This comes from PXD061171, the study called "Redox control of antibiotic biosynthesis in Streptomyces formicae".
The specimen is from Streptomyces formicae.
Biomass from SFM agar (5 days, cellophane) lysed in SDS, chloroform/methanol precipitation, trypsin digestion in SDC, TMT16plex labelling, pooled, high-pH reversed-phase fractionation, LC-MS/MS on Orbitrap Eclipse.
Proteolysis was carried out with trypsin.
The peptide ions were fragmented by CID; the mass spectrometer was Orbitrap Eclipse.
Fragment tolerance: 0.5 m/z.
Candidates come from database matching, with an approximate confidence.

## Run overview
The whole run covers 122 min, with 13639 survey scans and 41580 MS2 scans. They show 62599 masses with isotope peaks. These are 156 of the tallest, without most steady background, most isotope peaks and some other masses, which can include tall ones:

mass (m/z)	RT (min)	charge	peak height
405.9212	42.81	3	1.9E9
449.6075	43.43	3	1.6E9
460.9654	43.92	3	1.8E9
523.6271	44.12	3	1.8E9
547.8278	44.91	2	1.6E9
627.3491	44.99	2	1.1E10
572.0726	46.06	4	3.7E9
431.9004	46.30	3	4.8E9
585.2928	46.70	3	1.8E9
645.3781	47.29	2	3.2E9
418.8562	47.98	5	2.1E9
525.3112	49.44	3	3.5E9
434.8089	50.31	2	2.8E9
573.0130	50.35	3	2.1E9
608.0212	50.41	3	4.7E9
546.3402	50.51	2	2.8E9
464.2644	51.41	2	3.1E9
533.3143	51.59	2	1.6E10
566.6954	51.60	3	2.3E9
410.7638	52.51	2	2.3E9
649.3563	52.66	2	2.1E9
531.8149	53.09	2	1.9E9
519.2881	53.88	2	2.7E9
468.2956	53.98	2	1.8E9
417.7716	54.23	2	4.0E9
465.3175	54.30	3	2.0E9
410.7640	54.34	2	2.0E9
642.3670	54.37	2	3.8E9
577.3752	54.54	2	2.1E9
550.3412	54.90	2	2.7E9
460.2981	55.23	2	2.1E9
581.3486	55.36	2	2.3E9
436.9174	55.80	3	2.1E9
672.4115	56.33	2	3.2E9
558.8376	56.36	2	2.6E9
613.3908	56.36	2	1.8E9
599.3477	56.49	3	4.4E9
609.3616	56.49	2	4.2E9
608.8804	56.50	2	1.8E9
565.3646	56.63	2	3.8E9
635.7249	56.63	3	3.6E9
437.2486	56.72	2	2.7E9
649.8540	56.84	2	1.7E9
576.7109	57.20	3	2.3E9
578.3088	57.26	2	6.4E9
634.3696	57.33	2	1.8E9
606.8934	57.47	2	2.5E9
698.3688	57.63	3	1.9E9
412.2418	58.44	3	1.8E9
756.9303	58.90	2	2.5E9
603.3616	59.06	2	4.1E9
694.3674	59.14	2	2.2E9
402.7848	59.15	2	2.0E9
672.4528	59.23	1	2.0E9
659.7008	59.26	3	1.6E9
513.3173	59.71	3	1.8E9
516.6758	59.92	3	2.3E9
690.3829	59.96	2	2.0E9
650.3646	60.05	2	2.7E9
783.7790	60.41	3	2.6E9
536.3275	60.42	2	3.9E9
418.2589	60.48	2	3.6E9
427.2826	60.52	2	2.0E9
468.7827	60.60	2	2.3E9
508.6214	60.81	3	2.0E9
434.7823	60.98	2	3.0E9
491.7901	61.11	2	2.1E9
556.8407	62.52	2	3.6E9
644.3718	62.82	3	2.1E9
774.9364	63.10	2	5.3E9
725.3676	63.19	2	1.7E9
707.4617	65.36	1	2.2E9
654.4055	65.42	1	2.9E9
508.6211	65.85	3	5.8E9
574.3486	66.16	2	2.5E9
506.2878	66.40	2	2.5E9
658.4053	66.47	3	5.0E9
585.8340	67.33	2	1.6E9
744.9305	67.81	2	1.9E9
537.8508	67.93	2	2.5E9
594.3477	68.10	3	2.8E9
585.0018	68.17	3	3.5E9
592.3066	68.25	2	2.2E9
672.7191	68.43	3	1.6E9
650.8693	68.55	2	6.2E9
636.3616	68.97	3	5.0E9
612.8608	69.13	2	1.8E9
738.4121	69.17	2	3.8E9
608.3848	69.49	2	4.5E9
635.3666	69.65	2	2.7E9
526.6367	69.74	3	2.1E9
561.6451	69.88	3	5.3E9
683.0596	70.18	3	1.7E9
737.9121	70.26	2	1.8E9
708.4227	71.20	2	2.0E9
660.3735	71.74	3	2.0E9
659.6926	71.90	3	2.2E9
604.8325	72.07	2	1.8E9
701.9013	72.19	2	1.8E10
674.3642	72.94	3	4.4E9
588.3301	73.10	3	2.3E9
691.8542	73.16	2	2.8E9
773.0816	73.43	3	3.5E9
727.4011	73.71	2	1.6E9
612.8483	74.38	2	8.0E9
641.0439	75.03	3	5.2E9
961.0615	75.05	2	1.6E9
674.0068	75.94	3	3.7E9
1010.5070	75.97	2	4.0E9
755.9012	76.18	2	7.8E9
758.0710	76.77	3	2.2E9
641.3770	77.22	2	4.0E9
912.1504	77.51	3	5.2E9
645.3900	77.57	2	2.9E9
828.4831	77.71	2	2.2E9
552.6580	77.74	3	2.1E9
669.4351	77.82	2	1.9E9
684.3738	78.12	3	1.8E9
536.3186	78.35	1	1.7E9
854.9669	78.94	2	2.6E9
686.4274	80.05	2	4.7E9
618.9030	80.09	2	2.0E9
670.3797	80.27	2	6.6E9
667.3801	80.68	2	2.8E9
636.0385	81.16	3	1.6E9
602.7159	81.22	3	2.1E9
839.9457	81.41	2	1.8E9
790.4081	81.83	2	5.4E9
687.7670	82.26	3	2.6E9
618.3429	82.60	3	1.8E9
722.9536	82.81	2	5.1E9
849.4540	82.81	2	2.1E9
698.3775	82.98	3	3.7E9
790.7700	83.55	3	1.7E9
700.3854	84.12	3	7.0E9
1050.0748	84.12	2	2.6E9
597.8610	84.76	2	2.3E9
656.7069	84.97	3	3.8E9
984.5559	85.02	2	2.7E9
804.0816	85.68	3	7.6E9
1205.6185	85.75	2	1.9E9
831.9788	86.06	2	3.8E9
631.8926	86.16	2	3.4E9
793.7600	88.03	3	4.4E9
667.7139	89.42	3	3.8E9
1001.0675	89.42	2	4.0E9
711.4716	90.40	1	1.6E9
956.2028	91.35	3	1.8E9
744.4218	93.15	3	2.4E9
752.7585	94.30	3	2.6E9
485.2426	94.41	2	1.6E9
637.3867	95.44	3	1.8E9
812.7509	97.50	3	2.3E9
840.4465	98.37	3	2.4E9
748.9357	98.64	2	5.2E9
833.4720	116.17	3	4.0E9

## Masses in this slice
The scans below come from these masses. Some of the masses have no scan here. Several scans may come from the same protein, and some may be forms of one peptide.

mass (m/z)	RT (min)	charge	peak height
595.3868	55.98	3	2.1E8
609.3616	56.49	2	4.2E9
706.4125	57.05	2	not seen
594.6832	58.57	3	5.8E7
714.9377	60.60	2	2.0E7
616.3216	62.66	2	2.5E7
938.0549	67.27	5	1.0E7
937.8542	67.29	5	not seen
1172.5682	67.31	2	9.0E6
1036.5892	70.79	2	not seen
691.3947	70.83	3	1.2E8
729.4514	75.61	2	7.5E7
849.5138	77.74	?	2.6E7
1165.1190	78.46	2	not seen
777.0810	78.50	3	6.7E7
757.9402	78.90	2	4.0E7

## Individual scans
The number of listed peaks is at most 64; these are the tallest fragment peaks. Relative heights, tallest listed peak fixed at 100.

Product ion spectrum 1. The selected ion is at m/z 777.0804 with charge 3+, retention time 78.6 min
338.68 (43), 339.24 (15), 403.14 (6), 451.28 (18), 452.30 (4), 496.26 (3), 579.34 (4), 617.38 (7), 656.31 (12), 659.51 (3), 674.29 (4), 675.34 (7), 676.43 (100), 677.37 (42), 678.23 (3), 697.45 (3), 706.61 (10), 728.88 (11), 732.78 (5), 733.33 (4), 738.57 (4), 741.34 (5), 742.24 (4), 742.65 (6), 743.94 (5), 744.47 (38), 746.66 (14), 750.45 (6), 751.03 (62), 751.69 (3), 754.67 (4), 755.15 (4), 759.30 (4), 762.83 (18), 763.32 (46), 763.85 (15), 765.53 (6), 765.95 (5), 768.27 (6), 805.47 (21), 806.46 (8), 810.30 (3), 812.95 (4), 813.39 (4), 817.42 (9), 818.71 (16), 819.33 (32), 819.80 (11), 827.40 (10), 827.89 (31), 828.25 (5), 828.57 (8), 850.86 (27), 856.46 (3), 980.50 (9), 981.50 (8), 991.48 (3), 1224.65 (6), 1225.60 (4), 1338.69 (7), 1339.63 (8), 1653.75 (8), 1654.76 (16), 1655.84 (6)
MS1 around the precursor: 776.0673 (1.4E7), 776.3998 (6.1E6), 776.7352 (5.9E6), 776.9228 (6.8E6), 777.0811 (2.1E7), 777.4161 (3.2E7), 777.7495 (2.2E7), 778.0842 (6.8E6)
Assignment: [TMTpro]-AQLSLYDENWEPQK[TMTpro]
ID confidence: 0.99
Source protein: Putative secreted protein (KY5_0310c, A0A291Q1F6)
Interpreted peaks: 338.68: y3^2 | 403.14: y4^2 | 451.28: y1 | 452.30: y1 M+1 | 496.26: y5^2 | 579.34: y2 | 617.38: b3 | 675.34: y8^2 | 676.43: y3 | 677.37: y3 M+1 | 763.32: b10^2 | 805.47: y4 | 806.46: y4 M+1 | 813.39: y10^2 | 817.42: b5 | 827.89: b11^2 | 980.50: b6 | 991.48: y5 | 1224.65: b8 | 1225.60: b8 M+1 | 1338.69: b9 | 1653.75: b11

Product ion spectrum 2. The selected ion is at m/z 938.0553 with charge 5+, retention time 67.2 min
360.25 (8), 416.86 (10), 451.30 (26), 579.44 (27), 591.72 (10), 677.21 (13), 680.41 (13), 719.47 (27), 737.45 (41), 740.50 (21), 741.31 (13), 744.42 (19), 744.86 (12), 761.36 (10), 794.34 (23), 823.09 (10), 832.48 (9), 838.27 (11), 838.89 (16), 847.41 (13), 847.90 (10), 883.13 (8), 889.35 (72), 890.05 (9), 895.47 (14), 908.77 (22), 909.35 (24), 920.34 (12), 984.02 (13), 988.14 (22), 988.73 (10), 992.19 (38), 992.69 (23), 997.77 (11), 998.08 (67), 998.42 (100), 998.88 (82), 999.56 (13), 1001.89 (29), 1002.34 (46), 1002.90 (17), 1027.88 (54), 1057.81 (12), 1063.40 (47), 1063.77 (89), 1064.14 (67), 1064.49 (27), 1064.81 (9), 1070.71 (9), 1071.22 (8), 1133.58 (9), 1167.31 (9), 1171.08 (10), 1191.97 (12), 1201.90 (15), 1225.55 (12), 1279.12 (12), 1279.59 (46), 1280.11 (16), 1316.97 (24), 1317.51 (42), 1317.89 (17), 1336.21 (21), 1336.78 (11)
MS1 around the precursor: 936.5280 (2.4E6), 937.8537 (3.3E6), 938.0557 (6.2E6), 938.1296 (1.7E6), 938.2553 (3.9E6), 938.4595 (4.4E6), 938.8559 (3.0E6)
Assignment: [TMTpro]-HYTC[Carbamidomethyl]YGAGDEEGGDWPC[Carbamidomethyl]AAGTK[TMTpro]PVPSQDGYLGTQK[TMTpro] selected as M+1
ID confidence: 0.90
Source protein: Putative secreted protein (KY5_0310c, A0A291Q1F6)
Interpreted peaks: 451.30: y1 | 579.44: y2 or b7^2 | 680.41: y3 | 719.47: y4-H2O | 737.45: y4 | 794.34: b11^2 | 823.09: b12^2 | 832.48: y5-H2O | 895.47: y20^3 | 998.42: b22^3 | 1002.34: b15^2 | 1063.77: b24^3 or y14^2 | 1070.71: y7 | 1201.90: b19^2 | 1279.59: b30^3 | 1336.21: b32^3

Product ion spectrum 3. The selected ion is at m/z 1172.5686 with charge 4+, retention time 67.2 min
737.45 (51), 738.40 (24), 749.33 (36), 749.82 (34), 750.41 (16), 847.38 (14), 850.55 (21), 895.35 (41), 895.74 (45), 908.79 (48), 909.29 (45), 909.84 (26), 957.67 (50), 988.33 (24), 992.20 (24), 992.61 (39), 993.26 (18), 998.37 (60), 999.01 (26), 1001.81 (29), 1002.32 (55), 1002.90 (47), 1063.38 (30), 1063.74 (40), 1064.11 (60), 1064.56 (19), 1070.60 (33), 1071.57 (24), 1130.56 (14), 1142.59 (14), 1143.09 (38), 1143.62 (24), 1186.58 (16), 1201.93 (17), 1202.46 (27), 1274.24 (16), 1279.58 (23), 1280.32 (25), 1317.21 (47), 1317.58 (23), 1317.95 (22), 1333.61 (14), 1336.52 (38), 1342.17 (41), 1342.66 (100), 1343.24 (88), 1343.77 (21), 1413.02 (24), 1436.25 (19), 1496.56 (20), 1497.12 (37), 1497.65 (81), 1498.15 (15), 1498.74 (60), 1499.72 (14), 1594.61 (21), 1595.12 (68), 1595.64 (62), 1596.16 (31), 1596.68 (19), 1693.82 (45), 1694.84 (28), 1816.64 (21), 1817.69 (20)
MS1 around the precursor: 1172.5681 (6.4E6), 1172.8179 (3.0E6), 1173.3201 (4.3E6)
Assignment: [TMTpro]-HYTC[Carbamidomethyl]YGAGDEEGGDWPC[Carbamidomethyl]AAGTK[TMTpro]PVPSQDGYLGTQK[TMTpro] selected as M+2
ID confidence: 0.90
Source protein: Putative secreted protein (KY5_0310c, A0A291Q1F6)
Interpreted peaks: 737.45: y4 | 738.40: y4 M+1 | 749.33: y11^2 | 847.38: y13^2 | 850.55: y5 | 895.35: y20^3 | 908.79: b14^2 | 998.37: b22^3 | 1001.81: b15^2 | 1063.74: b24^3 or y14^2 | 1070.60: y7 | 1071.57: y7 M+1 | 1130.56: b17^2 | 1142.59: y16^2 | 1186.58: a8 | 1201.93: b19^2 | 1274.24: y31^3 | 1280.32: b21^2 | 1317.21: b31^3 | 1342.66: y20^2 | 1497.12: b22^2 | 1497.65: y11 | 1595.12: b24^2 | 1693.82: y13 | 1694.84: y13 M+1 | 1816.64: b14 | 1817.69: b14 M+1

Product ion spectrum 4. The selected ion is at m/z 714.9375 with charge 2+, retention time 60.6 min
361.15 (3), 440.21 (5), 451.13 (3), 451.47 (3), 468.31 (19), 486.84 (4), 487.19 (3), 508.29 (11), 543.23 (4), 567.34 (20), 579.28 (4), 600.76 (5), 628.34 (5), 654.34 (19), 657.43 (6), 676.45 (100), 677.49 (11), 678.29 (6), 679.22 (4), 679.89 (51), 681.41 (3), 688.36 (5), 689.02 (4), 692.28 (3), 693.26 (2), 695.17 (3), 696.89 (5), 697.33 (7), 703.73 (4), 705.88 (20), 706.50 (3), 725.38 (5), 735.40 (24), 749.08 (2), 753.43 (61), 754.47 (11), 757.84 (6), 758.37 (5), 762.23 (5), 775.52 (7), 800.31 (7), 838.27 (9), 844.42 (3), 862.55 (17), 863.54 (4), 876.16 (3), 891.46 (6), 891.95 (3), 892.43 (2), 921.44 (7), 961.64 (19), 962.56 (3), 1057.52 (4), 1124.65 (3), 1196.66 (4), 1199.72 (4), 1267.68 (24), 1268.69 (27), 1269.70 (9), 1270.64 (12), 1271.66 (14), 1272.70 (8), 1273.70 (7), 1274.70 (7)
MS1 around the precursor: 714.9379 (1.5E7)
Assignment: [TMTpro]-YVSVPAGK[TMTpro]
ID confidence: 0.99
Source protein: Putative secreted protein (KY5_0310c, A0A291Q1F6)
Interpreted peaks: 440.21: a1 | 451.47: y1 | 468.31: b1 | 508.29: y2 | 567.34: b2 | 579.28: y3 | 654.34: b3 | 676.45: y4 | 677.49: y4 M+1 | 705.88: p-H2O^2 | 735.40: b4-H2O | 753.43: b4 | 754.47: b4 M+1 | 775.52: y5 | 862.55: y6 | 863.54: y6 M+1 | 961.64: y7 | 962.56: y7 M+1

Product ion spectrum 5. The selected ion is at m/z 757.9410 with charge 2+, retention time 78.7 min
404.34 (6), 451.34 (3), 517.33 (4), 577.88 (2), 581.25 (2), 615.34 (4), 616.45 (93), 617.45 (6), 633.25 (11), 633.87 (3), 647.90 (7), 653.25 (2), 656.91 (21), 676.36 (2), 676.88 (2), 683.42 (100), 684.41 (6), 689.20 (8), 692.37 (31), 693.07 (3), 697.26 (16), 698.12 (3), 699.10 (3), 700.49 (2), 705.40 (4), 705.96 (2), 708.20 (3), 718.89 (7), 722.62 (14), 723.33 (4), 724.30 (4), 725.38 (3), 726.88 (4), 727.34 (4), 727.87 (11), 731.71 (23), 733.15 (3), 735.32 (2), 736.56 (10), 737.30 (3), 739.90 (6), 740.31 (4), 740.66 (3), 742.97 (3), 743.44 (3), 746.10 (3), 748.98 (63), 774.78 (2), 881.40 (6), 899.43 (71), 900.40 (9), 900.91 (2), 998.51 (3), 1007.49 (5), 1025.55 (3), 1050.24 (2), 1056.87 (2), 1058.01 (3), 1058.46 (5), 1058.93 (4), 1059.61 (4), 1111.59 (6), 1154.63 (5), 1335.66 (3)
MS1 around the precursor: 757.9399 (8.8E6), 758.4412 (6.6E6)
Assignment: [TMTpro]-VIVPPNTEGTAL
ID confidence: 0.99
Source protein: Putative secreted protein (KY5_0310c, A0A291Q1F6)
Interpreted peaks: 404.34: b1 | 517.33: b2 | 616.45: b3 | 617.45: b3 M+1 | 705.40: y7 | 748.98: p-H2O^2 | 881.40: y9-H2O | 899.43: y9 | 900.40: y9 M+1 | 998.51: y10 | 1025.55: b7 | 1111.59: y11 | 1154.63: b8

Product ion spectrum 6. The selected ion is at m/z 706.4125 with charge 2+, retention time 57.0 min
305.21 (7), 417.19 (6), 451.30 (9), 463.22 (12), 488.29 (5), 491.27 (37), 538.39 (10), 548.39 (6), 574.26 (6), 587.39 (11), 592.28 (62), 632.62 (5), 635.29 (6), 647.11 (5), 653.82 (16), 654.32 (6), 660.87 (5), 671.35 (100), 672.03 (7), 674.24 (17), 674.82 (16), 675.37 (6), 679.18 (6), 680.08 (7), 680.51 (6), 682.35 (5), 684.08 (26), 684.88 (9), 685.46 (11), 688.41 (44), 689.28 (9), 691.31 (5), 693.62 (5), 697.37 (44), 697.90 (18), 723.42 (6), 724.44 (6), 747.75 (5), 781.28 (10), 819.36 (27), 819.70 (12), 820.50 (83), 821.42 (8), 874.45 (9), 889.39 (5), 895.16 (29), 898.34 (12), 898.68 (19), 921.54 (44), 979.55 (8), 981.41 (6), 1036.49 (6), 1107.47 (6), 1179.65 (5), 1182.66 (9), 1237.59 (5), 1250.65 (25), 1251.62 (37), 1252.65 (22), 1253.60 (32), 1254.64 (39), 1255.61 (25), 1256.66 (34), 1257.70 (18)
Assignment: [TMTpro]-WTPGQSK[TMTpro]
ID confidence: 0.95
Source protein: Putative secreted protein (KY5_0310c, A0A291Q1F6)
Interpreted peaks: 451.30: y1 | 463.22: a1 | 491.27: b1 | 538.39: y2 | 574.26: b2-H2O | 592.28: b2 | 671.35: b3-H2O | 697.37: p-H2O^2 | 723.42: y4 | 820.50: y5 | 821.42: y5 M+1 | 874.45: b5 | 921.54: y6

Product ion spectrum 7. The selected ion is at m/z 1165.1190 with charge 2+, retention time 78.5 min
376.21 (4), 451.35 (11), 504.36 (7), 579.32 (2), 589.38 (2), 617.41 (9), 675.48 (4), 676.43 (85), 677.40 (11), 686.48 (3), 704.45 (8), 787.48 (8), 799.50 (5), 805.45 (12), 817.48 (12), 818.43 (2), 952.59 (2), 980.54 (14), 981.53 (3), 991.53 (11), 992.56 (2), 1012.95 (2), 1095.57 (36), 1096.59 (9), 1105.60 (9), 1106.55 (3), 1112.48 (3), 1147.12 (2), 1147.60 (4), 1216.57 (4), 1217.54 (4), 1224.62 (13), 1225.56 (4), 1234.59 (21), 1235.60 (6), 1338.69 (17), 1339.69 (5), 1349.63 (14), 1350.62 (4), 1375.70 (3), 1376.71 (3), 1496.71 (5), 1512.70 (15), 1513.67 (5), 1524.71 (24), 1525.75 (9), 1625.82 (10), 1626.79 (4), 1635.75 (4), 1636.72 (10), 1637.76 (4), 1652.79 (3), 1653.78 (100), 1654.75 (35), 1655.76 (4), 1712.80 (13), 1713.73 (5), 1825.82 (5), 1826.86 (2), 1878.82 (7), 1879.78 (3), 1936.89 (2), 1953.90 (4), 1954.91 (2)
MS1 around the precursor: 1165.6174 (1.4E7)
Same neutral mass as scan 1, at another charge and at about the same time. The peaks in common include scan 1's b9, b11, y1, y2, y3, y4, y5 and y8^2.
Assignment: [TMTpro]-AQLSLYDENWEPQK[TMTpro]
ID confidence: 0.99
Source protein: Putative secreted protein (KY5_0310c, A0A291Q1F6)
Interpreted peaks: 376.21: b1 | 451.35: y1 | 504.36: b2 | 579.32: y2 | 589.38: a3 | 617.41: b3 | 675.48: y8^2 | 676.43: y3 | 677.40: y3 M+1 | 686.48: b4-H2O | 704.45: b4 | 787.48: y4-H2O | 799.50: b5-H2O | 805.45: y4 | 817.48: b5 | 818.43: b5 M+1 | 952.59: a6 | 980.54: b6 | 981.53: b6 M+1 | 991.53: y5 | 992.56: y5 M+1 | 1095.57: b7 | 1096.59: b7 M+1 | 1105.60: y6 | 1106.55: y6 M+1 | 1216.57: y7-H2O | 1224.62: b8 | 1225.56: b8 M+1 | 1234.59: y7 | 1235.60: y7 M+1 | 1338.69: b9 | 1339.69: b9 M+1 | 1349.63: y8 | 1350.62: y8 M+1 | 1496.71: a10 | 1512.70: y9 | 1513.67: y9 M+1 | 1524.71: b10 | 1525.75: b10 M+1 | 1625.82: y10 | 1626.79: y10 M+1 | 1635.75: b11-H2O | 1636.72: b11-NH3 | 1637.76: b11-NH3 M+1 | 1653.78: b11 | 1654.75: b11 M+1 | 1712.80: y11 | 1713.73: y11 M+1 | 1825.82: y12 | 1826.86: y12 M+1 | 1878.82: b13 | 1879.78: b13 M+1 | 1936.89: y13-NH3 | 1953.90: y13 | 1954.91: y13 M+1

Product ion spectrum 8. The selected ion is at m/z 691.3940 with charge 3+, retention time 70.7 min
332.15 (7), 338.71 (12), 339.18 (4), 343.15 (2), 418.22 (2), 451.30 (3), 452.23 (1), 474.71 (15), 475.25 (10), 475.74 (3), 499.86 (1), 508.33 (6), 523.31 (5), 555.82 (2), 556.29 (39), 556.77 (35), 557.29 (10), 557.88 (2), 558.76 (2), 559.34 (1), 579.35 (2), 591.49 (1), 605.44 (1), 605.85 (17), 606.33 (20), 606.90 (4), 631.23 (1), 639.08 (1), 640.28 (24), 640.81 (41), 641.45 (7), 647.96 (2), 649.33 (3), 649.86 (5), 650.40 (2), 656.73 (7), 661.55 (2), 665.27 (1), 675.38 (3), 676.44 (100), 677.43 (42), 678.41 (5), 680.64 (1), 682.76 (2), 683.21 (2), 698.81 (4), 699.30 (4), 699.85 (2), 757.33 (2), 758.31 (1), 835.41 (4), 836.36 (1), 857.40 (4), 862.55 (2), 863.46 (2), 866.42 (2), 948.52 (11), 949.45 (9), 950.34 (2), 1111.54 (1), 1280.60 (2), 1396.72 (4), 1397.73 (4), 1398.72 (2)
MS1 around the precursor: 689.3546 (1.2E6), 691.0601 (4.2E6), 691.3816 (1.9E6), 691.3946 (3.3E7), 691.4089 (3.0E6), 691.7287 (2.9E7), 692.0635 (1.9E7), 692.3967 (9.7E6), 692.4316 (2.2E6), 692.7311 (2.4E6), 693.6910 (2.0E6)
Compared with scan 4, the neutral mass is about 643.30 Da heavier. The peaks in common include that scan's y1, y2, y4 and y6. Shifted by that mass: scan 4's b1 to 1111.54 (b8 here), b4 to 1396.72 (b11 here).
Assignment: [TMTpro]-M[Oxidation]APGSALYVSVPAGK[TMTpro]
ID confidence: 0.99
Source protein: Putative secreted protein (KY5_0310c, A0A291Q1F6)
Interpreted peaks: 338.71: y4^2 | 451.30: y1 | 474.71: b7^2 | 508.33: y2 | 523.31: b2 | 556.29: b8^2 | 605.85: b9^2 | 640.81: b10-H2O^2 | 676.44: y4 | 835.41: b6 | 836.36: b6 M+1 | 862.55: y6 | 948.52: b7 | 1111.54: b8 | 1396.72: b11

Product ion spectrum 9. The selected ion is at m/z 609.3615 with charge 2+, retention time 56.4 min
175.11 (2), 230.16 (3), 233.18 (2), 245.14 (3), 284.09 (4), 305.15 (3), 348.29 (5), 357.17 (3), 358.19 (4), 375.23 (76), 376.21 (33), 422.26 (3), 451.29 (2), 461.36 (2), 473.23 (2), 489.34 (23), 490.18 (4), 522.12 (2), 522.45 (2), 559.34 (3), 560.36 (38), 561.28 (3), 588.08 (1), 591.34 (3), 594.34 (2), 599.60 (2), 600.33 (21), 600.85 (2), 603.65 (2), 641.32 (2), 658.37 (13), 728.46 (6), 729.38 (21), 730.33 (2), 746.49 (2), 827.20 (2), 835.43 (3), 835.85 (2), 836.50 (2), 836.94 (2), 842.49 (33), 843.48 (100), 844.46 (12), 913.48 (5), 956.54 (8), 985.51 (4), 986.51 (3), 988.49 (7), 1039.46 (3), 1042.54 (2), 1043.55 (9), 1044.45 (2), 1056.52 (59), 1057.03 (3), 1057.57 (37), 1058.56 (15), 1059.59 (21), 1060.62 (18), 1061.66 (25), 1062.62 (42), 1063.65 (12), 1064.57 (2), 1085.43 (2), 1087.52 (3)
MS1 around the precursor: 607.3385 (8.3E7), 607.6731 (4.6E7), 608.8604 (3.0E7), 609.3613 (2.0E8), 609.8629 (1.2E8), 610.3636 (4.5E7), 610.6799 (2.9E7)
Assignment: [TMTpro]-AIAPADLSR
ID confidence: 0.99
Source protein: Putative secreted protein (KY5_0310c, A0A291Q1F6)
Interpreted peaks: 175.11: y1 | 245.14: y2-NH3 | 348.29: a1 | 357.17: y3-H2O | 358.19: y3-NH3 | 375.23: y3 | 461.36: a2 | 489.34: b2 | 560.36: b3 | 600.33: p-H2O^2 | 658.37: y6 | 728.46: b5 | 729.38: y7 | 730.33: y7 M+1 | 842.49: y8 | 843.48: b6 | 844.46: b6 M+1 | 956.54: b7 | 1043.55: b8 | 1044.45: b8 M+1

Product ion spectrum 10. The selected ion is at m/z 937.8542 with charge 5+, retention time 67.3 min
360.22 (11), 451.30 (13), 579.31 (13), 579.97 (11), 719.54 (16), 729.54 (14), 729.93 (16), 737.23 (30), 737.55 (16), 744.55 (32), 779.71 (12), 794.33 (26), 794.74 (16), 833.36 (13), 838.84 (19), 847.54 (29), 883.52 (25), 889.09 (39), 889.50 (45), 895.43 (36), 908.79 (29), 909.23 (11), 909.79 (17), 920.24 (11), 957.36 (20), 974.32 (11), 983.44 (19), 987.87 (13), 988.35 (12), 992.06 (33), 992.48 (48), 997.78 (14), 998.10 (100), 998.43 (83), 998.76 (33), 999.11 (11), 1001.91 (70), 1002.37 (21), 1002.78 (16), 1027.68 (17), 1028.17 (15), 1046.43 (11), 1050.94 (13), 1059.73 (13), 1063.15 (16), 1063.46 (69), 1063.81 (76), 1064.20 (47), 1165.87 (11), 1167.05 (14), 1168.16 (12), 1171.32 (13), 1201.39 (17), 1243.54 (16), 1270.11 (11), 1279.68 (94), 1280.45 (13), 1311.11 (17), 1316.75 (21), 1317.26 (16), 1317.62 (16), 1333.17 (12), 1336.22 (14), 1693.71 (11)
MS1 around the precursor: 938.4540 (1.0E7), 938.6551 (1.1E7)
Assignment: [TMTpro]-HYTC[Carbamidomethyl]YGAGDEEGGDWPC[Carbamidomethyl]AAGTK[TMTpro]PVPSQDGYLGTQK[TMTpro]
ID confidence: 0.90
Source protein: Putative secreted protein (KY5_0310c, A0A291Q1F6)
Interpreted peaks: 451.30: y1 | 579.31: y2 | 729.93: b10^2 | 737.23: y4 | 794.33: b11^2 | 847.54: y13^2 | 895.43: y20^3 | 908.79: b14^2 | 957.36: y21^3 | 998.10: b22^3 | 1001.91: b15^2 | 1063.46: b24^3 or y14^2 | 1165.87: b18^2 | 1201.39: b19^2 | 1279.68: b30^3 | 1317.26: b31^3 | 1336.22: b32^3 | 1693.71: y13

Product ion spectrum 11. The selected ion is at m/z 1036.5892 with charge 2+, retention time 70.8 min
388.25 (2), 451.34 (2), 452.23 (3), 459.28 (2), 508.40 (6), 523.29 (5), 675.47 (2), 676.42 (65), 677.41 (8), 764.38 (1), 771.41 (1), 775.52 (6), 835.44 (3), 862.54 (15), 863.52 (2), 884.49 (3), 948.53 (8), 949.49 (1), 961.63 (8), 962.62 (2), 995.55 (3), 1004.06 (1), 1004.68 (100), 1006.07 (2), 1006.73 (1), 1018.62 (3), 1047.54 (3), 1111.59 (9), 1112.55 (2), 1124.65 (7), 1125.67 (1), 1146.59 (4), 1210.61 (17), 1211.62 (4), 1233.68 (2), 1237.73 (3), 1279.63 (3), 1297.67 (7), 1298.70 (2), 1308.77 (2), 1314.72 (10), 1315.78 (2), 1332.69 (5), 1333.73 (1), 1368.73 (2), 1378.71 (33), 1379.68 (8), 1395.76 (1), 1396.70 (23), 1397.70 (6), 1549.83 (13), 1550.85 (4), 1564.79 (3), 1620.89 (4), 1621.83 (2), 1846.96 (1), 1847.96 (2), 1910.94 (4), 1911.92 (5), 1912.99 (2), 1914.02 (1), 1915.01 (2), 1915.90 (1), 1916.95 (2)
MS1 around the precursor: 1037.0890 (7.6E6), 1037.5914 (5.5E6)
Same neutral mass as scan 8, at another charge and at about the same time. Shared peaks include scan 8's b6, b7, b8, b11, y1, y2, y4 and y6.
Assignment: [TMTpro]-M[Oxidation]APGSALYVSVPAGK[TMTpro]
ID confidence: 0.99
Source protein: Putative secreted protein (KY5_0310c, A0A291Q1F6)
Interpreted peaks: 451.34: y1 | 452.23: b1 | 508.40: y2 | 523.29: b2 | 676.42: y4 | 677.41: b4 | 764.38: b5 | 775.52: y5 | 835.44: b6 | 862.54: y6 | 863.52: y6 M+1 | 948.53: b7 | 949.49: b7 M+1 | 961.63: y7 | 962.62: y7 M+1 | 1111.59: b8 | 1112.55: b8 M+1 | 1124.65: y8 | 1125.67: y8 M+1 | 1210.61: b9 | 1211.62: b9 M+1 | 1237.73: y9 | 1279.63: b10-H2O | 1297.67: b10 | 1298.70: b10 M+1 | 1368.73: a11 | 1378.71: b11-H2O | 1379.68: b11-H2O M+1 | 1396.70: b11 | 1397.70: b11 M+1 | 1549.83: y13 | 1550.85: y13 M+1 | 1564.79: b13 | 1620.89: y14 | 1621.83: b14

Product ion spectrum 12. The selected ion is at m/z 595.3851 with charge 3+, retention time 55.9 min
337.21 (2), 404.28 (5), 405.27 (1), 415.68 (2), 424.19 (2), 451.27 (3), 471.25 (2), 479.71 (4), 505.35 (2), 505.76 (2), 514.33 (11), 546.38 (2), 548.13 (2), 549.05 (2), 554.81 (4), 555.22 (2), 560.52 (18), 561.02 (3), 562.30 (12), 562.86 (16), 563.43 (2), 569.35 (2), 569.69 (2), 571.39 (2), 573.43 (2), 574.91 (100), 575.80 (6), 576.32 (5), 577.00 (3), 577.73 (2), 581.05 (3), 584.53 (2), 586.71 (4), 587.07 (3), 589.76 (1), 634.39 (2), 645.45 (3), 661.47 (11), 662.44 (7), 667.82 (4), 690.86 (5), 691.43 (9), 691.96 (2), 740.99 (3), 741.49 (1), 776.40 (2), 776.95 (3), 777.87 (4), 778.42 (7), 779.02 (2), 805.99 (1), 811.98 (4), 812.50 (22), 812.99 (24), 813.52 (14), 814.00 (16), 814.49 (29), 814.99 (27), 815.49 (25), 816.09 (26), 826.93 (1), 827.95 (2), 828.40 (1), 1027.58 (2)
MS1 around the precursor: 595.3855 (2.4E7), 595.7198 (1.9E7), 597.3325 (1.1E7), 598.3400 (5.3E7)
Assignment: [TMTpro]-VTEGK[TMTpro]PLK[TMTpro]
ID confidence: 0.90
Source protein: Putative secreted protein (KY5_0310c, A0A291Q1F6)
Interpreted peaks: 404.28: b1 | 405.27: b1 M+1 | 451.27: y1 | 546.38: y2-H2O | 562.30: b5^2 | 634.39: b3 | 661.47: y3 | 690.86: y7^2 | 691.43: b4

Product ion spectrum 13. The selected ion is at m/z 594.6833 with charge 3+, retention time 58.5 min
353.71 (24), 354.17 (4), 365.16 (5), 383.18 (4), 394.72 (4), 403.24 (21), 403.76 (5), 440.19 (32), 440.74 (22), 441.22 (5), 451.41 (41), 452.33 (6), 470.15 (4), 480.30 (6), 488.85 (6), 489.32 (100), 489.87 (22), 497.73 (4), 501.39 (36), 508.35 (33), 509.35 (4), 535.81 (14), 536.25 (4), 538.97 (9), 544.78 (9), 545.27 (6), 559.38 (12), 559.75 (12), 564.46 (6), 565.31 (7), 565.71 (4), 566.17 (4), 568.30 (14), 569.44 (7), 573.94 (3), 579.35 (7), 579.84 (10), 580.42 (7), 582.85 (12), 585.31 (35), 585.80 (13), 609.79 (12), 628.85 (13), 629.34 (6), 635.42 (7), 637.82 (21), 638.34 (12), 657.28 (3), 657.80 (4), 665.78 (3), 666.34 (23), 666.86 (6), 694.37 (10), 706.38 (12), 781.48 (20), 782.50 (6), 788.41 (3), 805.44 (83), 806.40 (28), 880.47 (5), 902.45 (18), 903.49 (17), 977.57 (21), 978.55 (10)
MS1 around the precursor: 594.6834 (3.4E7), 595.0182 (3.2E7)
Assignment: [TMTpro]-TYHVPVSVSGK[TMTpro]
ID confidence: 0.99
Source protein: Putative secreted protein (KY5_0310c, A0A291Q1F6)
Interpreted peaks: 353.71: b3^2 | 403.24: b4^2 | 440.74: y6^2 | 451.41: y1 | 452.33: y1 M+1 | 489.32: y7^2 | 501.39: b6^2 | 508.35: y2 | 509.35: y2 M+1 | 535.81: b7-H2O^2 | 538.97: y8^2 | 544.78: b7^2 | 585.31: b8-H2O^2 | 628.85: b9-H2O^2 | 637.82: b9^2 | 666.34: b10^2 | 694.37: y4 | 706.38: b3 | 781.48: y5 | 782.50: y5 M+1 | 805.44: b4 | 806.40: b4 M+1 | 880.47: y6 | 902.45: b5 | 977.57: y7 | 978.55: y7 M+1

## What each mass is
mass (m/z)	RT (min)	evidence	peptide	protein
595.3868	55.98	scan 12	[TMTpro]-VTEGK[TMTpro]PLK[TMTpro]	Putative secreted protein (A0A291Q1F6)
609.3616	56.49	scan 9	[TMTpro]-AIAPADLSR	Putative secreted protein (A0A291Q1F6)
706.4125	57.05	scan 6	[TMTpro]-WTPGQSK[TMTpro]	Putative secreted protein (A0A291Q1F6)
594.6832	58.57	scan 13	[TMTpro]-TYHVPVSVSGK[TMTpro]	Putative secreted protein (A0A291Q1F6)
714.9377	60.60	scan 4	[TMTpro]-YVSVPAGK[TMTpro]	Putative secreted protein (A0A291Q1F6)
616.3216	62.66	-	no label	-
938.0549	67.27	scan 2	[TMTpro]-HYTC[Carbamidomethyl]YGAGDEEGGDWPC[Carbamidomethyl]AAGTK[TMTpro]PVPSQDGYLGTQK[TMTpro] selected as M+1	Putative secreted protein (A0A291Q1F6)
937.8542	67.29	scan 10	[TMTpro]-HYTC[Carbamidomethyl]YGAGDEEGGDWPC[Carbamidomethyl]AAGTK[TMTpro]PVPSQDGYLGTQK[TMTpro]	Putative secreted protein (A0A291Q1F6)
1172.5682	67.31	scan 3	[TMTpro]-HYTC[Carbamidomethyl]YGAGDEEGGDWPC[Carbamidomethyl]AAGTK[TMTpro]PVPSQDGYLGTQK[TMTpro] selected as M+2	Putative secreted protein (A0A291Q1F6)
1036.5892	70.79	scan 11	[TMTpro]-M[Oxidation]APGSALYVSVPAGK[TMTpro]	Putative secreted protein (A0A291Q1F6)
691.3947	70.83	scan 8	[TMTpro]-M[Oxidation]APGSALYVSVPAGK[TMTpro]	Putative secreted protein (A0A291Q1F6)
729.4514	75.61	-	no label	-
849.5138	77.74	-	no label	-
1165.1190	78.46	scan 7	[TMTpro]-AQLSLYDENWEPQK[TMTpro]	Putative secreted protein (A0A291Q1F6)
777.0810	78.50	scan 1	[TMTpro]-AQLSLYDENWEPQK[TMTpro]	Putative secreted protein (A0A291Q1F6)
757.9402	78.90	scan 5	[TMTpro]-VIVPPNTEGTAL	Putative secreted protein (A0A291Q1F6)

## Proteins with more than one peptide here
- Scans 1, 2, 3, 4, 5, 6, 7, 8, 9, 10, 11, 12 and 13: 9 peptides of Putative secreted protein (KY5_0310c, A0A291Q1F6). These scans cover residues 208-242, 301-309, 419-425, 590-601, 707-717, 806-813, 868-882 and 905-918 of its 930 residues.